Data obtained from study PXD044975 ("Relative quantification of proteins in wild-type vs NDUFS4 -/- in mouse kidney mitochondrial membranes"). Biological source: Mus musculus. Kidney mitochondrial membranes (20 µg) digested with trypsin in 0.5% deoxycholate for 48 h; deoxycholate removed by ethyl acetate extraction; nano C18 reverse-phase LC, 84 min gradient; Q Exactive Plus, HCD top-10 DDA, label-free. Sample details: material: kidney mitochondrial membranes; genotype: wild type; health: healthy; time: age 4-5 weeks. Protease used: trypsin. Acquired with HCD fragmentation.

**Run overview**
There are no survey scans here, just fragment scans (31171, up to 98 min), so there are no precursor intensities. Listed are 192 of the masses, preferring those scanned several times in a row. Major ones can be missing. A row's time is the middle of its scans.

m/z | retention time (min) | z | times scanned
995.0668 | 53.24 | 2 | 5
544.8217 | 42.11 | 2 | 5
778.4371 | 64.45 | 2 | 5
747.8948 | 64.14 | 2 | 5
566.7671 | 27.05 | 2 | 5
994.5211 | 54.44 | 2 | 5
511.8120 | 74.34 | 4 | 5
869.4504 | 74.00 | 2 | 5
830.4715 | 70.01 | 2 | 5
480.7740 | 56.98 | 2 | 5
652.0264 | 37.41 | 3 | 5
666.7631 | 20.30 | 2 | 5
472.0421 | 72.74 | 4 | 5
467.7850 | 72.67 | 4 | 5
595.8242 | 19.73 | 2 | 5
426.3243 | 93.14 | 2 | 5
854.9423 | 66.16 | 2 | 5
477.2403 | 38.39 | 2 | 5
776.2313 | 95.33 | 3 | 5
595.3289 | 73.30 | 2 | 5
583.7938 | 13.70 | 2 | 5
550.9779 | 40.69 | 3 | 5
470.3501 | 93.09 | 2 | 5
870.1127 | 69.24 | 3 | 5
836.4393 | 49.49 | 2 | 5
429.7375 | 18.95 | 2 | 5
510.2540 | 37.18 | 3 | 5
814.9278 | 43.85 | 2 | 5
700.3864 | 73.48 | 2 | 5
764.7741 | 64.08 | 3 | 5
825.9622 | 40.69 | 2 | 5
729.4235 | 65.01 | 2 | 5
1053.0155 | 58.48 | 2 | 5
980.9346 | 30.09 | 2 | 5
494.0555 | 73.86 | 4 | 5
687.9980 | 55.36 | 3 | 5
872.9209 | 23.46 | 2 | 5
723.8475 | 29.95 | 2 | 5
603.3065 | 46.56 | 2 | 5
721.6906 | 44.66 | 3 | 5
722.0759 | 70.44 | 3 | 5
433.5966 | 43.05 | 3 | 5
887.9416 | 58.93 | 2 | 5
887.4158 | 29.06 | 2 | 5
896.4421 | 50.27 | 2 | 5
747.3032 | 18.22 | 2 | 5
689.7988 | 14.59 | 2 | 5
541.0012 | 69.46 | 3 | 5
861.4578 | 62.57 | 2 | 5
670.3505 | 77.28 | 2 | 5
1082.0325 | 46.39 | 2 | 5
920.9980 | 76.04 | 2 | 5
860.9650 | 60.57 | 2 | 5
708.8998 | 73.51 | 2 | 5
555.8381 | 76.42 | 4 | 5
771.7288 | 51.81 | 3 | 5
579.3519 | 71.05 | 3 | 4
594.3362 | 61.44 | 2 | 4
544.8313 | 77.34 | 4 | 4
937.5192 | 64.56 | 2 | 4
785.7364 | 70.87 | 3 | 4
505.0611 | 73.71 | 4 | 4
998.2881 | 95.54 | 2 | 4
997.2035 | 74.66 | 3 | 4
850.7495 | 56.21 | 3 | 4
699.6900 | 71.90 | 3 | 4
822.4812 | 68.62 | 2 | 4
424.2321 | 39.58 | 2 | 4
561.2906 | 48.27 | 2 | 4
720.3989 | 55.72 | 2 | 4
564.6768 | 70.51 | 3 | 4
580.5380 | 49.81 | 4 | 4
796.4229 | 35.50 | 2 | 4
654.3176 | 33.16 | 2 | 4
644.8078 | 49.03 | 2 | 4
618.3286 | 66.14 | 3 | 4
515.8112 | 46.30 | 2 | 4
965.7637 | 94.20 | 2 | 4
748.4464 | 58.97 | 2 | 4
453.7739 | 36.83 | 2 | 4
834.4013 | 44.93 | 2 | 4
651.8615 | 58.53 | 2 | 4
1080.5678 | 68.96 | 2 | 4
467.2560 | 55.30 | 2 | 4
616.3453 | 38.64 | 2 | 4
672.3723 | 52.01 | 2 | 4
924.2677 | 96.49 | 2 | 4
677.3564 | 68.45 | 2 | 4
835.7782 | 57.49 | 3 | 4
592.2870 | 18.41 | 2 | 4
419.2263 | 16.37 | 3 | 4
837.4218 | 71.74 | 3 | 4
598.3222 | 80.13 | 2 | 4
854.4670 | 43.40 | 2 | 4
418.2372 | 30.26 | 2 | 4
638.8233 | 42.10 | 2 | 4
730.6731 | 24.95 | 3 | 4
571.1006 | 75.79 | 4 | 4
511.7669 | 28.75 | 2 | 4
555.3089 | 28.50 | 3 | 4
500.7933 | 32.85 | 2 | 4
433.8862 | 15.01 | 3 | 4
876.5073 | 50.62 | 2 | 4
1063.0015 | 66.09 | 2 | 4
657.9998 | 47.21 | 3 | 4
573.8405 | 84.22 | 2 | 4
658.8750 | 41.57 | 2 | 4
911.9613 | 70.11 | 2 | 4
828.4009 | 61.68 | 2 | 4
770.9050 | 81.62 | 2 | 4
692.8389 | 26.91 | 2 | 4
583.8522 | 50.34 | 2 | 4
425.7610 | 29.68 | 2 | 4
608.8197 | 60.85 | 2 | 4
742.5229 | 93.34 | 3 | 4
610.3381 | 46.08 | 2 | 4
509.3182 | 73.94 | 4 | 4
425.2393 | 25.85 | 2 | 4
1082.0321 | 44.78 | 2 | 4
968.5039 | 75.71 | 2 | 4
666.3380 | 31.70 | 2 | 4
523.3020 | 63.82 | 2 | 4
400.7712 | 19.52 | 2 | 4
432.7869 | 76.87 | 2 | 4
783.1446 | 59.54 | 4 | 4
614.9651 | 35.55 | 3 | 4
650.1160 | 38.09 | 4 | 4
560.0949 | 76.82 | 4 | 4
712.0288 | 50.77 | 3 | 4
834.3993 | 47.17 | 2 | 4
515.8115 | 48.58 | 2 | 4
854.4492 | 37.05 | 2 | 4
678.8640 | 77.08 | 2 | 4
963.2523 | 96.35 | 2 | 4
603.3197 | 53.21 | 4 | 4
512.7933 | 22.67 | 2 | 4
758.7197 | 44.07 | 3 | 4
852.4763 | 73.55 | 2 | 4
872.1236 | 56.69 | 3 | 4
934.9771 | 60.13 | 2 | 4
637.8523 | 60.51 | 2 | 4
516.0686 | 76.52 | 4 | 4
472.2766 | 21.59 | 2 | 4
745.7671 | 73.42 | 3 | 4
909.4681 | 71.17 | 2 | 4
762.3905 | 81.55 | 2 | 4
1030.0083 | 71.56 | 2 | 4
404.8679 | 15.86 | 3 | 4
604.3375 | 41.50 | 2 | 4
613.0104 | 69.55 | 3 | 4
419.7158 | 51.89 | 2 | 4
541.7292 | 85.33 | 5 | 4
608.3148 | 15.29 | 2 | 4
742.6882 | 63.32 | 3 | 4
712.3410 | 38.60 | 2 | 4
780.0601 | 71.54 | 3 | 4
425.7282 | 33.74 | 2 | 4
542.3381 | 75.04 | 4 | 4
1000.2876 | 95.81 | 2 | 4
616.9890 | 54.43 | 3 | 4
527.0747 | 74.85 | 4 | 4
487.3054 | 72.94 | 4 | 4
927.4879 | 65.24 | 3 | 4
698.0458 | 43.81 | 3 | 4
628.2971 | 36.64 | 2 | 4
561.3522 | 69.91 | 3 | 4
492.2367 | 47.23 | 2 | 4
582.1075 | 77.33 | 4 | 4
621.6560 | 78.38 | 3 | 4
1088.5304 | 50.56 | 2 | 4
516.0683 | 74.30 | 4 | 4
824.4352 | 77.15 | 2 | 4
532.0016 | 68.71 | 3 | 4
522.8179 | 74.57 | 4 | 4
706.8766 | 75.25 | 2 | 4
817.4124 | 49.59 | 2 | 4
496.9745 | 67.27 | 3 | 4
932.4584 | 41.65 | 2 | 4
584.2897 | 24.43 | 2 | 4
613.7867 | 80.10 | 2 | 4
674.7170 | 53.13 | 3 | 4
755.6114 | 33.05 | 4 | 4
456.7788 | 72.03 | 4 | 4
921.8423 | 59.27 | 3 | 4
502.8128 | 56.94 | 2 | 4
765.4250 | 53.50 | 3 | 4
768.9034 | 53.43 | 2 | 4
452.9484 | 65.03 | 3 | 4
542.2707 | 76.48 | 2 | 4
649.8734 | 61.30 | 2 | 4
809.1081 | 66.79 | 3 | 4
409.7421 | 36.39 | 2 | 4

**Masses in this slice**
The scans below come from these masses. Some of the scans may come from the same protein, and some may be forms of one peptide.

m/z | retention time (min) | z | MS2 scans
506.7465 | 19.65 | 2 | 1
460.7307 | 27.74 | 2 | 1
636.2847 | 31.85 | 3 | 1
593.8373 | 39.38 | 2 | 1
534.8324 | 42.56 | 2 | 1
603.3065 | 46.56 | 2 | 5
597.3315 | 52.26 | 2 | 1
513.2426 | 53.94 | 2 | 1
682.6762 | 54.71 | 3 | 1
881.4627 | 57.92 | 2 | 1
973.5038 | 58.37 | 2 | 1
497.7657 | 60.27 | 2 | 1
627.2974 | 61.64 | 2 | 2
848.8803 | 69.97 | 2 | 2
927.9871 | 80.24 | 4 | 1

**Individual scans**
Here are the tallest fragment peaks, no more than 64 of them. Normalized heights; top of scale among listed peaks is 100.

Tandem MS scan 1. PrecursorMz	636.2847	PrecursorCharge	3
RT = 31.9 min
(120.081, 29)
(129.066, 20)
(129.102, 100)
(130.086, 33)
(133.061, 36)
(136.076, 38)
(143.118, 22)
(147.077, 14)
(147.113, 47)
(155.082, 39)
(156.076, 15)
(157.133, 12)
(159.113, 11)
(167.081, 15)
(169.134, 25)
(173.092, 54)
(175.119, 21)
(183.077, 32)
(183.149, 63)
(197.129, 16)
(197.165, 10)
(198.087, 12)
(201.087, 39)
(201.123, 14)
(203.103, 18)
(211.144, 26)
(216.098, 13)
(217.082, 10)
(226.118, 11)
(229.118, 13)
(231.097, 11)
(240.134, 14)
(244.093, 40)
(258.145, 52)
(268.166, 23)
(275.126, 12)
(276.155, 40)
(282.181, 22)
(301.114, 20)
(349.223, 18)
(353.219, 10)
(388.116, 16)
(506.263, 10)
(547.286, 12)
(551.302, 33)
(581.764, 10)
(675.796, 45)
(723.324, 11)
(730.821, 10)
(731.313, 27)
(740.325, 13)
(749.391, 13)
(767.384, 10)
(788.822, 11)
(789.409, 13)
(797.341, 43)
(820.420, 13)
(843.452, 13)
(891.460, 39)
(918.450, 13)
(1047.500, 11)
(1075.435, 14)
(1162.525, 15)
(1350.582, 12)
Explained peaks:
m/z 129.102: y1-H2O
m/z 130.086: y1-NH3
m/z 147.113: y1
m/z 173.092: a2
m/z 183.077: b2-H2O
m/z 201.087: b2
m/z 258.145: y2-H2O
m/z 276.155: y2
m/z 301.114: internal-N(deam)QG
m/z 547.286: y4
m/z 581.764: y9++
m/z 675.796: y11++
m/z 730.821: y12-H2O++
m/z 731.313: y12-NH3++
m/z 788.822: y13-NH3++
m/z 789.409: y6
m/z 797.341: y13++
m/z 918.450: y7
m/z 1047.500: y8
m/z 1162.525: y9
m/z 1350.582: y11
Candidates:
1) EAIN(deam)QGMDEELERDEK: 60%
2) EAINQ(deam)GMDEELERDEK: 40%
From: Pyruvate dehydrogenase E1 component subunit beta, mitochondrial (Pdhb, Q9D051)

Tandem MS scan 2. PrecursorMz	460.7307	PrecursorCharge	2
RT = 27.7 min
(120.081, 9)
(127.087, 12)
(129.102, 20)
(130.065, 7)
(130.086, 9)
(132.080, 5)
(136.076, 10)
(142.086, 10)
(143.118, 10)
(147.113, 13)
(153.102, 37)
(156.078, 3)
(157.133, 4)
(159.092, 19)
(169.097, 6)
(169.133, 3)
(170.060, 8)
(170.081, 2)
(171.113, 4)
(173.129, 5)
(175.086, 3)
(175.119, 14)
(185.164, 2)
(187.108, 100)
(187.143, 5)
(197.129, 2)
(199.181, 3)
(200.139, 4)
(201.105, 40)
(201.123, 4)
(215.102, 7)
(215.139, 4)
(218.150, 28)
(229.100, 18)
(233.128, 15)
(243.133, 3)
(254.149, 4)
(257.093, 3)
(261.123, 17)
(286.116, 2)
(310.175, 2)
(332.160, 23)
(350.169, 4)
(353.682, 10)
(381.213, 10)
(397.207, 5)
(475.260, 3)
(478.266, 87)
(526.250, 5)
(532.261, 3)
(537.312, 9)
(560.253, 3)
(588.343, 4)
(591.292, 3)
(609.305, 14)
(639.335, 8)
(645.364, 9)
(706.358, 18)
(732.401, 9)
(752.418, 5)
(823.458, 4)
Explained peaks:
m/z 129.102: y1-H2O
m/z 130.086: y1-NH3
m/z 136.076: immonium Y
m/z 147.113: y1
m/z 169.133: internal-VP-CO
m/z 187.108: a2
m/z 197.129: internal-VP
m/z 200.139: y2-H2O
m/z 201.105: internal-PM-CO
m/z 201.123: y2-NH3
m/z 215.102: b2
m/z 218.150: y2
m/z 229.100: internal-PM
m/z 233.128: internal-PY-CO
m/z 261.123: internal-PY
m/z 332.160: internal-PYA
m/z 353.682: y6++
m/z 381.213: y3
m/z 478.266: y4
m/z 560.253: internal-PMPYA
m/z 609.305: y5
m/z 706.358: y6
Candidates:
1) DVPMPYAK: 99%
From: Pyruvate dehydrogenase E1 component subunit beta, mitochondrial (Pdhb, Q9D051)

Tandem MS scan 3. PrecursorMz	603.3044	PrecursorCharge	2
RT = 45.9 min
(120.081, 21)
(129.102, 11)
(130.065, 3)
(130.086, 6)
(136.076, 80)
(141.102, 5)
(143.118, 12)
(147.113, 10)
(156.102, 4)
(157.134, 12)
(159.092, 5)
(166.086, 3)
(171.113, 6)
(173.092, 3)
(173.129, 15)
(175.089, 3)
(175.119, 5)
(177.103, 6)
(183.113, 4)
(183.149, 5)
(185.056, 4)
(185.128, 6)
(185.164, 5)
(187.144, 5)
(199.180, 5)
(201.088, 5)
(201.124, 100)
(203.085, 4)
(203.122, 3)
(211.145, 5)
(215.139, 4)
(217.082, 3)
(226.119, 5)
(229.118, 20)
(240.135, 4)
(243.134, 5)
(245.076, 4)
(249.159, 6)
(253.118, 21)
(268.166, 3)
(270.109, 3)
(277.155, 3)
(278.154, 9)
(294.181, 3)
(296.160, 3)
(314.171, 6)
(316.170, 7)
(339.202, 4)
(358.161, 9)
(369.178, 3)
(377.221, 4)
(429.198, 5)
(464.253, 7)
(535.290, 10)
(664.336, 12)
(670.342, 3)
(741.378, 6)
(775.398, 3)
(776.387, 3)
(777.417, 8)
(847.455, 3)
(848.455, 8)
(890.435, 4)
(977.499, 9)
Explained peaks:
m/z 129.102: y1-H2O
m/z 130.086: y1-NH3
m/z 147.113: y1
m/z 201.124: a2
m/z 229.118: b2
m/z 278.154: y2
m/z 296.160: internal-IEA-H2O
m/z 314.171: internal-IEA
m/z 358.161: b3
m/z 377.221: y3
m/z 429.198: b4
m/z 464.253: y4
m/z 535.290: y5
m/z 664.336: y6
m/z 777.417: y7
m/z 848.455: y8
m/z 977.499: y9
Candidates:
1) DIEAIEASVMK: 90%
From: Pyruvate dehydrogenase E1 component subunit beta, mitochondrial (Pdhb, Q9D051)

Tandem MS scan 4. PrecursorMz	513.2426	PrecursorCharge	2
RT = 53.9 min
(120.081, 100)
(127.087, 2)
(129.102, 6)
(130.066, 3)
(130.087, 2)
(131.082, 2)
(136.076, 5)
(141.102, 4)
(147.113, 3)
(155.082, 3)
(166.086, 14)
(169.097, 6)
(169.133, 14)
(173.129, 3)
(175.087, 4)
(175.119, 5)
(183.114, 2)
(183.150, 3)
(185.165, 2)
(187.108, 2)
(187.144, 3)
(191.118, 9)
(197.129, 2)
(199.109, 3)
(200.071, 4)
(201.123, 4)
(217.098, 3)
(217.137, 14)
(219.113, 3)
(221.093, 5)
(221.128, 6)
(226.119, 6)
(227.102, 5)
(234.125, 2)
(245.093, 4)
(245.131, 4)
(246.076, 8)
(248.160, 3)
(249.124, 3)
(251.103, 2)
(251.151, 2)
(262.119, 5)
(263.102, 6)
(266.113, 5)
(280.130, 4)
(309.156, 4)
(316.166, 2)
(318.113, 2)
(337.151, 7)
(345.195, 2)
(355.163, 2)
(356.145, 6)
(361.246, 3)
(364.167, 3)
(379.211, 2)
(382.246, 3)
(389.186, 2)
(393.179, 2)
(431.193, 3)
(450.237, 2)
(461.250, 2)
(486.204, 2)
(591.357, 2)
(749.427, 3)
Explained peaks:
m/z 120.081: immonium F
m/z 127.087: internal-GP-CO
m/z 141.102: internal-PA-CO
m/z 155.082: internal-GP
m/z 166.086: y1
m/z 169.097: internal-PA
m/z 191.118: internal-AF-CO
m/z 217.137: a2
m/z 219.113: internal-AF
m/z 226.119: internal-GPA
m/z 245.131: b2
m/z 262.119: y2-H2O
m/z 263.102: y2-NH3
m/z 280.130: y2
m/z 316.166: internal-PAF
m/z 318.113: internal-MEG
m/z 355.163: internal-EGPA
m/z 431.193: b4
Candidates:
1) IMEGPAFNF: 55%
From: Pyruvate dehydrogenase E1 component subunit beta, mitochondrial (Pdhb, Q9D051), if the peptide is right

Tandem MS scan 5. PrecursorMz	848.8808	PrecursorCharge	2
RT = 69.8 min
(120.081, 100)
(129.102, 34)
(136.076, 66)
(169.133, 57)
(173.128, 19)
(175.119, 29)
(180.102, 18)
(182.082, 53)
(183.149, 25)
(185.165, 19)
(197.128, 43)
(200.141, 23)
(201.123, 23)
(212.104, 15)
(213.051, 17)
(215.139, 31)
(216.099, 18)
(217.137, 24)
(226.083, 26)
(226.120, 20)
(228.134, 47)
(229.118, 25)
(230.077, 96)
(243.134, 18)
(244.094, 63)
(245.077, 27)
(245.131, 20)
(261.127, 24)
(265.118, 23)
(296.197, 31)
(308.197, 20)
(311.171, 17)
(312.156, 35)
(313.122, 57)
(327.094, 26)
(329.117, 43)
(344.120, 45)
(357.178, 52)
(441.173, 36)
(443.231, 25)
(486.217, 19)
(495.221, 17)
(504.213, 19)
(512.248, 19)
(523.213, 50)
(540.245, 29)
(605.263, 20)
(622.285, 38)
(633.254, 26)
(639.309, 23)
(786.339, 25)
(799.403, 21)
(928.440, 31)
Explained peaks:
m/z 136.076: immonium Y
m/z 182.082: y1
m/z 213.051: b2-NH3
m/z 230.077: b2
m/z 296.197: internal-PVV
m/z 311.171: internal-NPV
m/z 313.122: y2
m/z 327.094: b3-NH3
m/z 344.120: b3
m/z 357.178: internal-LEN
m/z 441.173: b4
m/z 443.231: internal-PVVM(ox)
m/z 486.217: internal-LENE
m/z 504.213: internal-M(ox)LEN
m/z 512.248: a5
m/z 523.213: b5-NH3
m/z 540.245: b5
m/z 622.285: b6-NH3
m/z 639.309: b6
m/z 786.339: b7
Candidates:
1) DNNPVVM(ox)LENELMY: 90%
2) DNNPVVMLENELM(ox)Y: 5%
From: Pyruvate dehydrogenase E1 component subunit beta, mitochondrial (Pdhb, Q9D051)

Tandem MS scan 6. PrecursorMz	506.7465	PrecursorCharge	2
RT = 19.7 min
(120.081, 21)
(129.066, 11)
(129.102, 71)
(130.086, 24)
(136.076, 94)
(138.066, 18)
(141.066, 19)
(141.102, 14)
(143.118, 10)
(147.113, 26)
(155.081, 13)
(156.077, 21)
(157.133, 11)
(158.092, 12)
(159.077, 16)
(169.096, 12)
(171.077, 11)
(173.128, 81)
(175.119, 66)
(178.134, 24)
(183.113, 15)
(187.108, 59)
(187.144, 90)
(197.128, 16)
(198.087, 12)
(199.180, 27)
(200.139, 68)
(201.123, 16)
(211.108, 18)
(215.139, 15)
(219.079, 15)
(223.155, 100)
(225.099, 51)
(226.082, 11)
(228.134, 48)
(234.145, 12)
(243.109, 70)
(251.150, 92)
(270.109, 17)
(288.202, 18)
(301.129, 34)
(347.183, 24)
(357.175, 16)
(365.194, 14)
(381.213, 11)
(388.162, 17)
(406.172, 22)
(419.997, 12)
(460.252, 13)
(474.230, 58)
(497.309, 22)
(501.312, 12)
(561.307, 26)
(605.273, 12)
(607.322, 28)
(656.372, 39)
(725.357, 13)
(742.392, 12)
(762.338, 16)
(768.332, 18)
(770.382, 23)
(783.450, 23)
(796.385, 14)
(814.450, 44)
Explained peaks:
m/z 136.076: immonium Y
m/z 223.155: a2
m/z 225.099: y2-H2O
m/z 243.109: y2
m/z 251.150: b2
m/z 347.183: b3-H2O
m/z 357.175: internal-NLE
m/z 365.194: b3
m/z 388.162: y3-H2O
m/z 406.172: y3
m/z 607.322: b5
m/z 742.392: a6
m/z 762.338: y6
m/z 770.382: b6
Candidates:
1) HLNLEYHS: 90%
From: Isocitrate dehydrogenase [NAD] subunit, mitochondrial (Idh3b, Q91VA7)

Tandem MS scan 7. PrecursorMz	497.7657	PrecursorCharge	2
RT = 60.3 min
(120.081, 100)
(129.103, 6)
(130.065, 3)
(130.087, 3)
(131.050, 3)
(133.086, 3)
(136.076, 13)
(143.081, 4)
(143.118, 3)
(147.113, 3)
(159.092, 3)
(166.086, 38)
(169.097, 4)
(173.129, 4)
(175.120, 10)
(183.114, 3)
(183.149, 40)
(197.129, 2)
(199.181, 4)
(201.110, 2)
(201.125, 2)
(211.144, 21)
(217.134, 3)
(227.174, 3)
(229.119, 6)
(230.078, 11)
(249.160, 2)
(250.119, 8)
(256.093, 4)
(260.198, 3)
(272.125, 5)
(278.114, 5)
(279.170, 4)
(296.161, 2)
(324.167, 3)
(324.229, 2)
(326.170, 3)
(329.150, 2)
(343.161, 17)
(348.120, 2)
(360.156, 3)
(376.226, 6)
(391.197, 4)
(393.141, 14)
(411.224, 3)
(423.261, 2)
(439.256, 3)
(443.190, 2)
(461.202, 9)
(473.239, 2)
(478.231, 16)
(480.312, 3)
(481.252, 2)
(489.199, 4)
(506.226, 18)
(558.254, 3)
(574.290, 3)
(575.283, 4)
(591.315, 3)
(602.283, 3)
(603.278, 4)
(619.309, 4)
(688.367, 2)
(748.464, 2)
Explained peaks:
m/z 120.081: immonium F
m/z 136.076: immonium Y
m/z 166.086: y1
m/z 183.149: internal-IP-CO
m/z 201.125: a2
m/z 211.144: internal-IP
m/z 229.119: b2
m/z 230.078: internal-DN
m/z 250.119: internal-NY-CO
m/z 278.114: internal-NY
m/z 279.170: y2
m/z 324.229: internal-IPI
m/z 343.161: b3
m/z 376.226: y3
m/z 391.197: internal-NYI
m/z 393.141: internal-DNY
m/z 478.231: a4
m/z 489.199: b4-NH3
m/z 506.226: b4
m/z 591.315: a5
m/z 602.283: b5-NH3
m/z 619.309: b5
Candidates:
1) IDNYIPIF: 99%
From: V-type proton ATPase subunit d 1 (Atp6v0d1, P51863)

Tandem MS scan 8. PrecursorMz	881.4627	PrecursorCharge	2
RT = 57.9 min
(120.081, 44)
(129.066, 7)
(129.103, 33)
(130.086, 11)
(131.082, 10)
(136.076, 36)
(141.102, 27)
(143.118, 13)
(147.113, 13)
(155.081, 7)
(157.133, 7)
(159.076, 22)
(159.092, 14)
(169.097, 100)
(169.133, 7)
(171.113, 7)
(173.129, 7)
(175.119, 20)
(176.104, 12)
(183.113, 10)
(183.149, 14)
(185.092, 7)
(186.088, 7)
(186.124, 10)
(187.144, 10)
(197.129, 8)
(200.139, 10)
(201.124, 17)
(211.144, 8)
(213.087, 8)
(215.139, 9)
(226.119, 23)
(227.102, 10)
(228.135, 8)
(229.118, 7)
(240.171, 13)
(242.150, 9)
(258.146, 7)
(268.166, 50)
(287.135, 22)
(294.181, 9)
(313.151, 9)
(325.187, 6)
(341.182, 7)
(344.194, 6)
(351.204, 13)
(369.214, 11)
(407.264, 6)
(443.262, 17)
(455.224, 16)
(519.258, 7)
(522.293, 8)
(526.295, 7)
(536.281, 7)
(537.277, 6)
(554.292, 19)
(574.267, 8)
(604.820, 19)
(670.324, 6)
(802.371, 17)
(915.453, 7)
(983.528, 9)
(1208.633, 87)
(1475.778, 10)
Explained peaks:
m/z 120.081: immonium F
m/z 129.103: y1-H2O
m/z 130.086: y1-NH3
m/z 131.082: a2
m/z 147.113: y1
m/z 159.076: b2
m/z 268.166: internal-PAV
m/z 287.135: b3
m/z 294.181: y2
m/z 313.151: internal-PQS
m/z 325.187: internal-VPQ
m/z 407.264: y3
m/z 455.224: b5
m/z 522.293: y4
m/z 526.295: a6
m/z 536.281: b6-H2O
m/z 554.292: b6
m/z 604.820: y10++
m/z 983.528: y8
m/z 1208.633: y10
m/z 1475.778: y13
Candidates:
1) TGQPAVPQSNFLDLFK: 99%
From: Disabled homolog 2 (Dab2, P98078)

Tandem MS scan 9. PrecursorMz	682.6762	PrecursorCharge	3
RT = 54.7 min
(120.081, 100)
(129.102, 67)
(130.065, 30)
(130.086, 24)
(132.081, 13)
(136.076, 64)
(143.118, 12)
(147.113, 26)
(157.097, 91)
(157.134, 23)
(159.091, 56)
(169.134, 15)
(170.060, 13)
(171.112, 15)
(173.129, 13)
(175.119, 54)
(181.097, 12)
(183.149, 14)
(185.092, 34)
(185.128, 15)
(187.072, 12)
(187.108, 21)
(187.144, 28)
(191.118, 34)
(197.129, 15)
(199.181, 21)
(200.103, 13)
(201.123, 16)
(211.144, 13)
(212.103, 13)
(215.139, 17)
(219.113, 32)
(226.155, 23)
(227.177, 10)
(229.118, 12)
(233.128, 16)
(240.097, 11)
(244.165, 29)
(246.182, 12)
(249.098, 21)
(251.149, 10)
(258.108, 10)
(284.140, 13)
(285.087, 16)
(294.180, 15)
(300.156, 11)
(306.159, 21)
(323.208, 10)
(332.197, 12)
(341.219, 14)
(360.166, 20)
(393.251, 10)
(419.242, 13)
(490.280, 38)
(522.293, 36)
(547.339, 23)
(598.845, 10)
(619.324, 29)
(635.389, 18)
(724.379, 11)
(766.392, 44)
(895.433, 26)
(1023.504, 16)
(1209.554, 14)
Explained peaks:
m/z 120.081: immonium F
m/z 157.097: a2
m/z 159.091: immonium W
m/z 175.119: y1
m/z 185.092: b2
m/z 300.156: internal-IGE
m/z 306.159: y2
m/z 323.208: internal-PPK
m/z 419.242: y3
m/z 490.280: y4
m/z 619.324: y5
m/z 724.379: b6
m/z 766.392: y6
m/z 895.433: y7
m/z 1023.504: precursor++
m/z 1209.554: y10
Candidates:
1) SPPKWQIGEQEFEALMR: 99%
From: Alpha-adducin (Add1, Q9QYC0)

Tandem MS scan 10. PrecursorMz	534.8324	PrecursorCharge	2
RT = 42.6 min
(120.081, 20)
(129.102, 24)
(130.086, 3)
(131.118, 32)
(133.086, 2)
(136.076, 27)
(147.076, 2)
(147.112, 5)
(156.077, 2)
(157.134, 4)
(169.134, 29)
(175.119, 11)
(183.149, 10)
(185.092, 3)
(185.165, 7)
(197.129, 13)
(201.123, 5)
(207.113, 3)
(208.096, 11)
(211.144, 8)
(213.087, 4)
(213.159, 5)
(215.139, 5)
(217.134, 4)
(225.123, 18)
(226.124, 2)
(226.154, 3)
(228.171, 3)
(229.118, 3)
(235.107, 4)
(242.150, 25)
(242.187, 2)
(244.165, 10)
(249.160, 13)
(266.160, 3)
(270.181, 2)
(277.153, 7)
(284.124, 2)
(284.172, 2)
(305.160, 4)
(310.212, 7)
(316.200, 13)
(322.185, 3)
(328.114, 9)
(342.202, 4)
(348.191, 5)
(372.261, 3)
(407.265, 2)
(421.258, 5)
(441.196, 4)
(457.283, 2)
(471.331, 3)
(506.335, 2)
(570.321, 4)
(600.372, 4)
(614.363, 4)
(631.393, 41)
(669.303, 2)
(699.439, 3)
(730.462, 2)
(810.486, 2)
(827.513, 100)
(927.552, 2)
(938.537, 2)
Explained peaks:
m/z 120.081: immonium F
m/z 169.134: internal-PV-CO
m/z 175.119: y1
m/z 183.149: internal-PI-CO
m/z 185.165: internal-IV-CO
m/z 197.129: internal-PV
m/z 211.144: internal-PI
m/z 213.159: internal-IV
m/z 225.123: b2-NH3
m/z 242.150: b2
m/z 305.160: y2-NH3
m/z 310.212: internal-VPI
m/z 316.200: y5++
m/z 322.185: y2
m/z 407.265: internal-PVPI
m/z 421.258: y3
m/z 457.283: internal-PIVF
m/z 506.335: internal-PVPIV
m/z 614.363: y5-NH3
m/z 631.393: y5
m/z 730.462: y6
m/z 810.486: y7-NH3
m/z 827.513: y7
m/z 938.537: y8-NH3
Candidates:
1) LQPVPIVFR: 99%
From: Pyruvate dehydrogenase E1 component subunit beta, mitochondrial (Pdhb, Q9D051)

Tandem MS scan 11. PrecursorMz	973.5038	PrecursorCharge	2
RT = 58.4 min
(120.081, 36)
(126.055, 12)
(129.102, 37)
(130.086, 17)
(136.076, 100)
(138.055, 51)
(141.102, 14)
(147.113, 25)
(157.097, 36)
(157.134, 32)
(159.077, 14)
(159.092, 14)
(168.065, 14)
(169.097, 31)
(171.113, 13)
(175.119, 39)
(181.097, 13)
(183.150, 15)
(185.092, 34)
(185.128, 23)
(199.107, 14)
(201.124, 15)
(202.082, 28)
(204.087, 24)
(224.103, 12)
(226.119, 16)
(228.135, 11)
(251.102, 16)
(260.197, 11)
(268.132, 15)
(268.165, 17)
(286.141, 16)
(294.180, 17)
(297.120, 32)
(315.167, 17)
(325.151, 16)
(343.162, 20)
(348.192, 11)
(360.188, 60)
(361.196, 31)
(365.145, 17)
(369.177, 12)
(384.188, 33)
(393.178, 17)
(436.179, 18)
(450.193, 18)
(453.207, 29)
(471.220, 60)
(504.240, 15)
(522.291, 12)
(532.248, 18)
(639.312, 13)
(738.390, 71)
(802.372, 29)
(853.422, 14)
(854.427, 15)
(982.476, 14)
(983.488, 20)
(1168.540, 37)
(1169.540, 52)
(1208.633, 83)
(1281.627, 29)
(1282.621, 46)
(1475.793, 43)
Relative to scan 8, the neutral mass is about 184.08 Da heavier. The peaks in common include that scan's y1, y2, y4, y10 and y13. Shifted by that mass: that scan's b2 to 343.162 (b4 here), b3 to 471.220 (b5 here), b5 to 639.312 (b7 here).
Explained peaks:
m/z 120.081: immonium F
m/z 129.102: y1-H2O
m/z 130.086: y1-NH3
m/z 147.113: y1
m/z 157.097: a2
m/z 185.092: b2
m/z 268.132: b3-H2O
m/z 268.165: internal-PAV
m/z 286.141: b3
m/z 294.180: y2
m/z 315.167: a4
m/z 325.151: b4-H2O
m/z 343.162: b4
m/z 384.188: internal-PTGQ
m/z 453.207: b5-H2O
m/z 471.220: b5
m/z 522.291: y4
m/z 639.312: b7
m/z 1208.633: y10
m/z 1475.793: y13
Candidates:
1) SPTGQPAVPQSNFLDLFK: 99%
From: Disabled homolog 2 (Dab2, P98078)

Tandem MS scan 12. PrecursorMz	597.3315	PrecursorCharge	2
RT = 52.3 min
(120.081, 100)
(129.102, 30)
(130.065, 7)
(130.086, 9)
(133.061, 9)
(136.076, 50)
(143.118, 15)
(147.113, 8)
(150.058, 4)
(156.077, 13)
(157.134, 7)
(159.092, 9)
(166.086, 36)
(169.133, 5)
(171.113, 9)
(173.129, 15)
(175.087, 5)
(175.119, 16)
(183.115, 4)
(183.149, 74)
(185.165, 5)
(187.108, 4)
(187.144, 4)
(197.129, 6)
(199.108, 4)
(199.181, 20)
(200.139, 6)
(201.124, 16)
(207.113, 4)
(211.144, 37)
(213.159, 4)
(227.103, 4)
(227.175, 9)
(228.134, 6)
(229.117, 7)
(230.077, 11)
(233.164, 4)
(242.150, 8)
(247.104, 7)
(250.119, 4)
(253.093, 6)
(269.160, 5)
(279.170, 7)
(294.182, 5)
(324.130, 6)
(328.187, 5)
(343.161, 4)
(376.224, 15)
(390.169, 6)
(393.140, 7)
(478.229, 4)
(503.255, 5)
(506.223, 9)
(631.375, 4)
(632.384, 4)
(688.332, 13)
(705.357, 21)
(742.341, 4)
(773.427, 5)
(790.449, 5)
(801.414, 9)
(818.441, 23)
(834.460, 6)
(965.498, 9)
Relative to scan 7, this peptide measures about 199.13 Da heavier. Recurring here: scan 7's y1, y2 and y3. Shifted by that mass: that scan's b4 to 705.357 (b6 here), b5 to 818.441 (b7 here).
Explained peaks:
m/z 120.081: immonium F
m/z 136.076: immonium Y
m/z 166.086: y1
m/z 183.115: b2-NH3
m/z 200.139: b2
m/z 279.170: y2
m/z 343.161: internal-IDN
m/z 376.224: y3
m/z 393.140: internal-DNY
m/z 506.223: internal-IDNY
m/z 688.332: b6-NH3
m/z 705.357: b6
m/z 790.449: a7
m/z 801.414: b7-NH3
m/z 818.441: b7
Candidates:
1) AKIDNYIPIF: 99%
From: V-type proton ATPase subunit d 1 (Atp6v0d1, P51863)

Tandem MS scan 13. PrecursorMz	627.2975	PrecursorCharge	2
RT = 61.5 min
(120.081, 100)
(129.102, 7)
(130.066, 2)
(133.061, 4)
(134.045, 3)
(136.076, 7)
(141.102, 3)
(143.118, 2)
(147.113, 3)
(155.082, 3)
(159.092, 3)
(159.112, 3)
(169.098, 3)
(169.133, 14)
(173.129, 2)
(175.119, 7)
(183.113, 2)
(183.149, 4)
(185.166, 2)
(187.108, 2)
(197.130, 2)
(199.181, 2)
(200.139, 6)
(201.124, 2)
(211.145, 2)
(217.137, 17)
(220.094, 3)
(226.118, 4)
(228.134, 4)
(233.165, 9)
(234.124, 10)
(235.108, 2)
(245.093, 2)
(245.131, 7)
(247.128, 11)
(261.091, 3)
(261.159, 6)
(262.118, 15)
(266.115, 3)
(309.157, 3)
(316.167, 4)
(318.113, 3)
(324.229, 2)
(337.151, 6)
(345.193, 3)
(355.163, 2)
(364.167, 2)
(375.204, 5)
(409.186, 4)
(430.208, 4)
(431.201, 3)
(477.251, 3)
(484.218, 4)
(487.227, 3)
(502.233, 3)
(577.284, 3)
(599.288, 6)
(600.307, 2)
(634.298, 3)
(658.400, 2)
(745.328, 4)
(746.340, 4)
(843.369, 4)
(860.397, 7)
Explained peaks:
m/z 120.081: immonium F
m/z 134.045: y1
m/z 141.102: internal-PA-CO
m/z 155.082: internal-GP
m/z 169.098: internal-PA
m/z 217.137: a2
m/z 226.118: internal-GPA
m/z 233.165: internal-FL-CO
m/z 234.124: internal-FN-CO
m/z 245.131: b2
m/z 247.128: y2
m/z 261.091: internal-ME
m/z 261.159: internal-FL
m/z 262.118: internal-FN
m/z 316.167: internal-PAF
m/z 318.113: internal-MEG
m/z 355.163: internal-EGPA
m/z 375.204: internal-NFL
m/z 409.186: internal-FNF
m/z 430.208: internal-PAFN
m/z 599.288: b6
m/z 843.369: b8-NH3
m/z 860.397: b8
Candidates:
1) IMEGPAFNFLD: 90%
From: Pyruvate dehydrogenase E1 component subunit beta, mitochondrial (Pdhb, Q9D051)

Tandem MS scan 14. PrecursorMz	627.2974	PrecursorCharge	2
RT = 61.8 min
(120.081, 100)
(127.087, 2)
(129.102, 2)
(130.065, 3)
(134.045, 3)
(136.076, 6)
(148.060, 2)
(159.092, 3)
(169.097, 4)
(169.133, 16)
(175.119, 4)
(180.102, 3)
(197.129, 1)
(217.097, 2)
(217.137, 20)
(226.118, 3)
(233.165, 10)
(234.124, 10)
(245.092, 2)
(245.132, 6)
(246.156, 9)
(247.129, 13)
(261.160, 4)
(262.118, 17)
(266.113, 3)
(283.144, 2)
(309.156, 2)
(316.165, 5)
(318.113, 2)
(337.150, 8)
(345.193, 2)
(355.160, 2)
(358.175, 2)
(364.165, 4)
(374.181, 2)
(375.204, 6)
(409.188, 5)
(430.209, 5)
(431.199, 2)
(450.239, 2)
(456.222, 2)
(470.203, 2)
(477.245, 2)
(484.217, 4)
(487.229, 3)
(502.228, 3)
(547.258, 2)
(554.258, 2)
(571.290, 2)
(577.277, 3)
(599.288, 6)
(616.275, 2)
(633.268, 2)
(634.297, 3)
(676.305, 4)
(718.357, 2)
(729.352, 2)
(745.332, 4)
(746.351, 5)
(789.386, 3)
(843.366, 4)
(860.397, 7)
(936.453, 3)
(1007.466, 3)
Same precursor as scan 13 and at about the same time. Shared peaks include scan 13's b2, b6, b8, y1 and y2.
Explained peaks:
m/z 120.081: immonium F
m/z 134.045: y1
m/z 169.097: internal-PA
m/z 217.137: a2
m/z 226.118: internal-GPA
m/z 233.165: internal-FL-CO
m/z 234.124: internal-FN-CO
m/z 245.132: b2
m/z 247.129: y2
m/z 261.160: internal-FL
m/z 262.118: internal-FN
m/z 316.165: internal-PAF
m/z 318.113: internal-MEG
m/z 355.160: internal-EGPA
m/z 375.204: internal-NFL
m/z 409.188: internal-FNF
m/z 430.209: internal-PAFN
m/z 431.199: b4
m/z 571.290: a6
m/z 577.277: internal-PAFNF
m/z 599.288: b6
m/z 718.357: a7
m/z 746.351: b7
m/z 843.366: b8-NH3
m/z 860.397: b8
m/z 1007.466: b9
Candidates:
1) IMEGPAFNFLD: 99%
From: Pyruvate dehydrogenase E1 component subunit beta, mitochondrial (Pdhb, Q9D051)

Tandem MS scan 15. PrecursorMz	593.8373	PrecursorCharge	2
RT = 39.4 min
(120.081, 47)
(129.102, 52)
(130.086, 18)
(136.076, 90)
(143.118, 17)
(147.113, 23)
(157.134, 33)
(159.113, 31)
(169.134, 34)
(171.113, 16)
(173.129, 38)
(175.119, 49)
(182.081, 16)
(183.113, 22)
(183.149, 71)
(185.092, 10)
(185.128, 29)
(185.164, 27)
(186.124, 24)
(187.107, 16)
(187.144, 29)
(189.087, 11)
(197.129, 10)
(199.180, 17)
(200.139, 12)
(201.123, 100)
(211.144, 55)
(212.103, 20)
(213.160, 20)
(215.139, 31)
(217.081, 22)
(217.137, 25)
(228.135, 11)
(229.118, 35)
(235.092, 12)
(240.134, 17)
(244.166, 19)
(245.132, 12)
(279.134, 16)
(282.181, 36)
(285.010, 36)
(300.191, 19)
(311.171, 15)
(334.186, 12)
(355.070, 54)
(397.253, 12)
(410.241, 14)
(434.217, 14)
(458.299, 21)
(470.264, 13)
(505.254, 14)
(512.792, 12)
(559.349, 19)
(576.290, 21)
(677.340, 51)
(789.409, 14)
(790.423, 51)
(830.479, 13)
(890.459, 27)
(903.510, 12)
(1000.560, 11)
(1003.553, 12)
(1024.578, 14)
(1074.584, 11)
Explained peaks:
m/z 159.113: a2
m/z 175.119: y1
m/z 187.107: b2
m/z 434.217: y4
m/z 505.254: y5
m/z 576.290: y6
m/z 677.340: y7
m/z 790.423: y8
m/z 903.510: y9
m/z 1000.560: y10
Candidates:
1) VSPLLTAAGMAR: 99%
From: Creatine kinase U-type, mitochondrial (Ckmt1, P30275)

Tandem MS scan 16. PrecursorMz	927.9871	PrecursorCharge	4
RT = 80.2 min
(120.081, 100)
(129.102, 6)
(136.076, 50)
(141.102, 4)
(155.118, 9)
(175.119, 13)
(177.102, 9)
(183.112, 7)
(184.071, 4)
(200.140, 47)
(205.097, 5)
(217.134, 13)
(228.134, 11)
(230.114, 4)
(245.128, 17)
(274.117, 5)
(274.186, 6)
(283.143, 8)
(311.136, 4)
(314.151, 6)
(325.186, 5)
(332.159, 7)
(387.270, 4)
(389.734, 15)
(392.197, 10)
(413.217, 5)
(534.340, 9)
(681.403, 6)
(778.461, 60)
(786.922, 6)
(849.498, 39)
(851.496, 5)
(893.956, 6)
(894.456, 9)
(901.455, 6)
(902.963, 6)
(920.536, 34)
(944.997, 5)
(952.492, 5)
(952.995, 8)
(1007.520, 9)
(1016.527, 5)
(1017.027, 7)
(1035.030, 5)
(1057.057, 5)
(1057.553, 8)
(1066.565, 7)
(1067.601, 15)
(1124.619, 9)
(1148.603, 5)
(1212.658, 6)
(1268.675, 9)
Explained peaks:
m/z 120.081: immonium F
m/z 136.076: immonium Y
m/z 175.119: y1
m/z 177.102: internal-FG-CO
m/z 200.140: a2
m/z 205.097: internal-FG
m/z 217.134: internal-PF-CO
m/z 228.134: b2
m/z 245.128: internal-PF
m/z 274.186: y2
m/z 283.143: internal-YF-CO
m/z 311.136: internal-YF
m/z 314.151: internal-PFS-H2O
m/z 325.186: b3
m/z 332.159: internal-PFS
m/z 387.270: y3
m/z 389.734: y6++
m/z 392.197: internal-PFF
m/z 534.340: y4
m/z 681.403: y5
m/z 778.461: y6
m/z 849.498: y7
m/z 920.536: y8
m/z 1007.520: b17-H2O++
m/z 1016.527: b17++
m/z 1017.027: b17++ M+1
m/z 1057.057: b18-H2O++
m/z 1057.553: b18-NH3++
m/z 1067.601: y9
m/z 1124.619: y10
m/z 1268.675: y12
Candidates:
1) NLPFSVENKWRLLAMMTVYFGSGFAAPFFIVR: 90%
From: Cytochrome c oxidase subunit 7C, mitochondrial (Cox7c, P17665)

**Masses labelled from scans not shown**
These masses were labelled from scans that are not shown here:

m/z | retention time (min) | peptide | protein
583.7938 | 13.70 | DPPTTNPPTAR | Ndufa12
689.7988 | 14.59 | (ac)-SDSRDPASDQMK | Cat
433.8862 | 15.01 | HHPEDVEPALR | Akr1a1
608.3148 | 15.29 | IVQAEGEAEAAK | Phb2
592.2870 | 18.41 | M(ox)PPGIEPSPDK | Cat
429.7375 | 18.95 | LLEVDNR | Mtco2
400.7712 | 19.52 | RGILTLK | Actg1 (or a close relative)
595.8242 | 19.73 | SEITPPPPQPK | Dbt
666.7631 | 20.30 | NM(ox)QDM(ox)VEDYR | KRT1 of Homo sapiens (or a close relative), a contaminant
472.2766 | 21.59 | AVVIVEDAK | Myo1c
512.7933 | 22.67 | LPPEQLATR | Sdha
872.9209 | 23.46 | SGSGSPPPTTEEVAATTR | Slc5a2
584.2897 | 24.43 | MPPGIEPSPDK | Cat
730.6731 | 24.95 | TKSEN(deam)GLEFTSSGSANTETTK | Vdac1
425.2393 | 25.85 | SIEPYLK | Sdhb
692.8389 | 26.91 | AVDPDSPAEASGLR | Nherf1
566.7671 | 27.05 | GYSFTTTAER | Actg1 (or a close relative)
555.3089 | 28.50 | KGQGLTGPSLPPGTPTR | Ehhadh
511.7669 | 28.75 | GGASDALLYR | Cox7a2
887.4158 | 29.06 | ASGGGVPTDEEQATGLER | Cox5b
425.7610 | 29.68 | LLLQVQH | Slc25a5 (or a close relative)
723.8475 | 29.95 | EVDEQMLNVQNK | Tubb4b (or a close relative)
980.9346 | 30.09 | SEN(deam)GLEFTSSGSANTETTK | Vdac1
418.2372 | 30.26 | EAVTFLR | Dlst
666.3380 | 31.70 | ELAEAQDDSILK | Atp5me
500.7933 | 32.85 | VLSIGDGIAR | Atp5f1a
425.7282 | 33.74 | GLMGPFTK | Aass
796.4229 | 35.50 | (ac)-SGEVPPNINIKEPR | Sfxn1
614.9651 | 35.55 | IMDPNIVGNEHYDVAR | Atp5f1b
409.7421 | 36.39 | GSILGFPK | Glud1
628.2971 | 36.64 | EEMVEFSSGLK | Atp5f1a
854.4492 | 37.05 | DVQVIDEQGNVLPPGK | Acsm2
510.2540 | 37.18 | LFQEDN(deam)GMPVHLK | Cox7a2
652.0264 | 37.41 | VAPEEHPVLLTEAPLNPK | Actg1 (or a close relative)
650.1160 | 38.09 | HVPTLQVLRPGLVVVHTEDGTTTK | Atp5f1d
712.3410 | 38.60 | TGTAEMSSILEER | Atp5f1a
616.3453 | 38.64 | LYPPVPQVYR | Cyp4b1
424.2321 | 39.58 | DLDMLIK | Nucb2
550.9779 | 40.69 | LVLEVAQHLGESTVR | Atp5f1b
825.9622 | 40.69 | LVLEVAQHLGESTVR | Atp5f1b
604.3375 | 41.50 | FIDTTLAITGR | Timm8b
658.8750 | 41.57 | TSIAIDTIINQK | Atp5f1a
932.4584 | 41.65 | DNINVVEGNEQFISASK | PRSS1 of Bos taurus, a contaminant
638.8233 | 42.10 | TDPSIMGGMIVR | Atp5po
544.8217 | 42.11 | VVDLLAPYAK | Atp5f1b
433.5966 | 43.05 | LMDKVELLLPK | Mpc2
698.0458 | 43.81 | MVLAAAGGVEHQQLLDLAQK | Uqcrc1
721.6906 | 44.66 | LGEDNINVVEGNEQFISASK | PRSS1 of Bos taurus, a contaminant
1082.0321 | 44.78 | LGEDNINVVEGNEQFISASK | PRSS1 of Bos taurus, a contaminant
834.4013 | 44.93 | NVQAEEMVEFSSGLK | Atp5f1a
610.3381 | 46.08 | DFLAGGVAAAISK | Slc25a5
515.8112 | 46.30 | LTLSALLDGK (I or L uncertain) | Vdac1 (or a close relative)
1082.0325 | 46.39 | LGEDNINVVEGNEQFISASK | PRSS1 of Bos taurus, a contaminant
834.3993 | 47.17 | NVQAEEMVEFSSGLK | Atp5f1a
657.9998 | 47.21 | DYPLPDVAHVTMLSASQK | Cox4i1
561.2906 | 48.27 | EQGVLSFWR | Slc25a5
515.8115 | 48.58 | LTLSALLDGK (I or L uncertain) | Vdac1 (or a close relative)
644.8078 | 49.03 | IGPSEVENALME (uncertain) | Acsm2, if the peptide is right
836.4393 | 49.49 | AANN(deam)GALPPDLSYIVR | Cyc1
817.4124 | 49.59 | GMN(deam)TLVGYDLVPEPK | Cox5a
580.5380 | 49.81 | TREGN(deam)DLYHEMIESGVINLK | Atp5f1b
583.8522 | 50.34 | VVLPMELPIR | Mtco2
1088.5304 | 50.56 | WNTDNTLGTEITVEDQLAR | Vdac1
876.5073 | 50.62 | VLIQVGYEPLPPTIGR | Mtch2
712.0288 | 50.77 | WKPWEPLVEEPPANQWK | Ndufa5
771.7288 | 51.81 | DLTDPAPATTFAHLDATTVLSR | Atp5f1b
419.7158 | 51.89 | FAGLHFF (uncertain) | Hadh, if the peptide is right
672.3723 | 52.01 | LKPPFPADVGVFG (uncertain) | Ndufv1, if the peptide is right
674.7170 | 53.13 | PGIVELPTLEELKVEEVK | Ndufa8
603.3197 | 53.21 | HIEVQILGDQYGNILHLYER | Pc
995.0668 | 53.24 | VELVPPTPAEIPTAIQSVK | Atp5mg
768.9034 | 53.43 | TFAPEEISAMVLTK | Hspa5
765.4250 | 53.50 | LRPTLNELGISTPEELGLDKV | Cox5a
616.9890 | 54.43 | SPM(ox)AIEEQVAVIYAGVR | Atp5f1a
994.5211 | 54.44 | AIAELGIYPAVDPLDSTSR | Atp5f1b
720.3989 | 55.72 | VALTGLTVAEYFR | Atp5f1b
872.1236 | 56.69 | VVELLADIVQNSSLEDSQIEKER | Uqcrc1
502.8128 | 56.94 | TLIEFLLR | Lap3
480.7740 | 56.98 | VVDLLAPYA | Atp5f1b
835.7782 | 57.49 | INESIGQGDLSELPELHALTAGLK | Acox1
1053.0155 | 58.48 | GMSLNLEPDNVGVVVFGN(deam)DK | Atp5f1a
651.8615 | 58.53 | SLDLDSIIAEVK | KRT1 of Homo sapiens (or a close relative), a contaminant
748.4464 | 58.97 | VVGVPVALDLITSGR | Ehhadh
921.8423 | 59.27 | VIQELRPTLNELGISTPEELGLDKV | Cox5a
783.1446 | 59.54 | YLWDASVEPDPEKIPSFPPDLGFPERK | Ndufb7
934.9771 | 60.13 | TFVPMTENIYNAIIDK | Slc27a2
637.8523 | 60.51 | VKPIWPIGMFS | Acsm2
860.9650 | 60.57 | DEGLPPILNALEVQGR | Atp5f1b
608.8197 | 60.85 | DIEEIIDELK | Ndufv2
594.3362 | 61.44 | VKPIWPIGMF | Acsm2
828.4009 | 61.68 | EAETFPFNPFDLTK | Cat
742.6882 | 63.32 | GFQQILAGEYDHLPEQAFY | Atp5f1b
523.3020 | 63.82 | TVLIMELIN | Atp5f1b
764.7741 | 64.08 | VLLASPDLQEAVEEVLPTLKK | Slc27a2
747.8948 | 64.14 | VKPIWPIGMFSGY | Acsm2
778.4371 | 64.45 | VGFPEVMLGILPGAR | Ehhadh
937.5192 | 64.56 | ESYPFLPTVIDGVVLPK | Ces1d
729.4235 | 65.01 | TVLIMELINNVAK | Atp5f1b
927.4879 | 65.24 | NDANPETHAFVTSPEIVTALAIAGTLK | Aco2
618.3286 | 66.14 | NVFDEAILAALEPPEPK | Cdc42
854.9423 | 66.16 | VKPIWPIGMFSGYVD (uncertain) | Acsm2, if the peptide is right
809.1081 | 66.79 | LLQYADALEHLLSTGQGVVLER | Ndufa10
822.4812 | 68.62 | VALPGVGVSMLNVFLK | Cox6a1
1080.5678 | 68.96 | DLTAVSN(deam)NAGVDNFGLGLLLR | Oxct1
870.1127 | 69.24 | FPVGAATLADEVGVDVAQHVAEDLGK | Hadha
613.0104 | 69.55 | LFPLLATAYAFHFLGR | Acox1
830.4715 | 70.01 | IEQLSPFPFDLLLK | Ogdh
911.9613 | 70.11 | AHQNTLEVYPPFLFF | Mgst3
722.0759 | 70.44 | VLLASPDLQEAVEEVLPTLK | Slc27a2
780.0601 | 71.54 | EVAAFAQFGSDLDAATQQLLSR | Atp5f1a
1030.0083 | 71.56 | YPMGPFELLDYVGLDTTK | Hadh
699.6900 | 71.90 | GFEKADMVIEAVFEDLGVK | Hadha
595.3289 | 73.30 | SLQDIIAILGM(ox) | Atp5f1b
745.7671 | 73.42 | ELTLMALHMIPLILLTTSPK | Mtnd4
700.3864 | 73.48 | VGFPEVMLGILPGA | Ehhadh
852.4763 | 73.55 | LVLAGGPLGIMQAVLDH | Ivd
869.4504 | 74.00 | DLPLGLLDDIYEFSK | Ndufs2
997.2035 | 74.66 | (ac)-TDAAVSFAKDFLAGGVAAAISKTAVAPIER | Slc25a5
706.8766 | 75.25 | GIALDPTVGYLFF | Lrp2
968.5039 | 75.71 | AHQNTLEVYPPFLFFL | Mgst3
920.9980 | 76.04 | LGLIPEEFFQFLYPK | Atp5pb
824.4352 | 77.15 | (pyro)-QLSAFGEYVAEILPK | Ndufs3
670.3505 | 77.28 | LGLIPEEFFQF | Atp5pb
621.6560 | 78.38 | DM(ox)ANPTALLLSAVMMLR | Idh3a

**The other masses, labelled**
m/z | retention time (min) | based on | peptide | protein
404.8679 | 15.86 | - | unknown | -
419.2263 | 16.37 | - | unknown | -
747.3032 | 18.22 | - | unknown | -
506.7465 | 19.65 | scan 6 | HLNLEYHS | Idh3b
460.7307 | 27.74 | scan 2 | DVPMPYAK | Pdhb
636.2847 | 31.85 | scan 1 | EAIN(deam)QGMDEELERDEK (site uncertain) | Pdhb
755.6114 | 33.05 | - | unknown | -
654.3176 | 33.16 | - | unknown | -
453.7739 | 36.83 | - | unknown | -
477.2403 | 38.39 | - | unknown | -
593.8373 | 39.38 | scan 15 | VSPLLTAAGMAR | Ckmt1
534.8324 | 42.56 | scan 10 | LQPVPIVFR | Pdhb
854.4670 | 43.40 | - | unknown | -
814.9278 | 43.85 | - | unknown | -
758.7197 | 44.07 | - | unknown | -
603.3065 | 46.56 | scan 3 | DIEAIEASVMK | Pdhb
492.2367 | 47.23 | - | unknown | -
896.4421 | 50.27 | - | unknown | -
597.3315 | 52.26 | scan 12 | AKIDNYIPIF | Atp6v0d1
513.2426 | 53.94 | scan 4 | IMEGPAFNF (uncertain) | Pdhb, if the peptide is right
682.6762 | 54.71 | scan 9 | SPPKWQIGEQEFEALMR | Add1
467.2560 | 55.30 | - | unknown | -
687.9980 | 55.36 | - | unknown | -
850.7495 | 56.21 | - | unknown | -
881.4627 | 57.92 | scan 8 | TGQPAVPQSNFLDLFK | Dab2
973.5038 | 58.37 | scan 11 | SPTGQPAVPQSNFLDLFK | Dab2
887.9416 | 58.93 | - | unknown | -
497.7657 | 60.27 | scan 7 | IDNYIPIF | Atp6v0d1
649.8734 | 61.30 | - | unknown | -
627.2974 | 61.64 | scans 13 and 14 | IMEGPAFNFLD | Pdhb
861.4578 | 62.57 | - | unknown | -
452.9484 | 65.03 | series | likely an ethoxylated polymer, in a series with steps of C2H4O | -
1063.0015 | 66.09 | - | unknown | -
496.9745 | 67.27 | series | likely an ethoxylated polymer, in a series with steps of C2H4O | -
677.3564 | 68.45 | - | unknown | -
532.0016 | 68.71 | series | likely an ethoxylated polymer, in a series with steps of C2H4O | -
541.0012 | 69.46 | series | likely an ethoxylated polymer, in a series with steps of C2H4O | -
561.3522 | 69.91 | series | likely an ethoxylated polymer, in a series with steps of C2H4O | -
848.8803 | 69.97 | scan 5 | DNNPVVM(ox)LENELMY (site uncertain) | Pdhb
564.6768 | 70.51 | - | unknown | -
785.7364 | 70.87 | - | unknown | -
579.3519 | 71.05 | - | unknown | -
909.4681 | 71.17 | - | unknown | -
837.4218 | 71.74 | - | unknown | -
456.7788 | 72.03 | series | likely an ethoxylated polymer, in a series with steps of C2H4O | -
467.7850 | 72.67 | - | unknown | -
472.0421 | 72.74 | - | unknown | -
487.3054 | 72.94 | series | likely an ethoxylated polymer, in a series with steps of C2H4O | -
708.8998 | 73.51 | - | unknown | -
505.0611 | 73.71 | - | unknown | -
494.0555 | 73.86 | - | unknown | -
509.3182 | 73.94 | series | likely an ethoxylated polymer, in a series with steps of C2H4O | -
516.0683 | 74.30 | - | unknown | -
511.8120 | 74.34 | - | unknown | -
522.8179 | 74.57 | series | likely an ethoxylated polymer, in a series with steps of C2H4O | -
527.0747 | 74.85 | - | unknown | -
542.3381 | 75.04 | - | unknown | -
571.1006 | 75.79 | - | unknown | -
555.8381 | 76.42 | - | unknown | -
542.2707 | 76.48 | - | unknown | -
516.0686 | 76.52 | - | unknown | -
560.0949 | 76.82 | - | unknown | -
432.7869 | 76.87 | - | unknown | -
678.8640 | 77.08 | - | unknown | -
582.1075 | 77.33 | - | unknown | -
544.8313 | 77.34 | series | likely an ethoxylated polymer, in a series with steps of C2H4O | -
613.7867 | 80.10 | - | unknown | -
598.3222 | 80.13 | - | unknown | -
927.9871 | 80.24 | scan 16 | NLPFSVENKWRLLAMMTVYFGSGFAAPFFIVR | Cox7c
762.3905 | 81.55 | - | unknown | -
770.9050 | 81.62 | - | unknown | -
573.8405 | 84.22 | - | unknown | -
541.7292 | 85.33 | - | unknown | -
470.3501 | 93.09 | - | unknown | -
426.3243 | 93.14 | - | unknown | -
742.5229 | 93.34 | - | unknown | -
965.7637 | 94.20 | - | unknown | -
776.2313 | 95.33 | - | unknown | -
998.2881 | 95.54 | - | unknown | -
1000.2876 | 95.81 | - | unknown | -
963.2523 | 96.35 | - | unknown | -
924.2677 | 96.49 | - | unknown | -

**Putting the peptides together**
- Scans 1, 2, 3, 5, 10, 13 and 14: 6 peptides of Pyruvate dehydrogenase E1 component subunit beta, mitochondrial (Pdhb, Q9D051). These scans cover residues 37-52, 137-145, 193-206, 275-285, 309-319 and 329-336 of its 359 residues. Scan 4 may belong here too.
- Scans 7 and 12: 2 peptides of V-type proton ATPase subunit d 1 (Atp6v0d1, P51863). These scans cover residues 342-351 of its 351 residues.
- Scans 8 and 11: 2 peptides of Disabled homolog 2 (Dab2, P98078). These scans cover residues 468-485 of its 766 residues.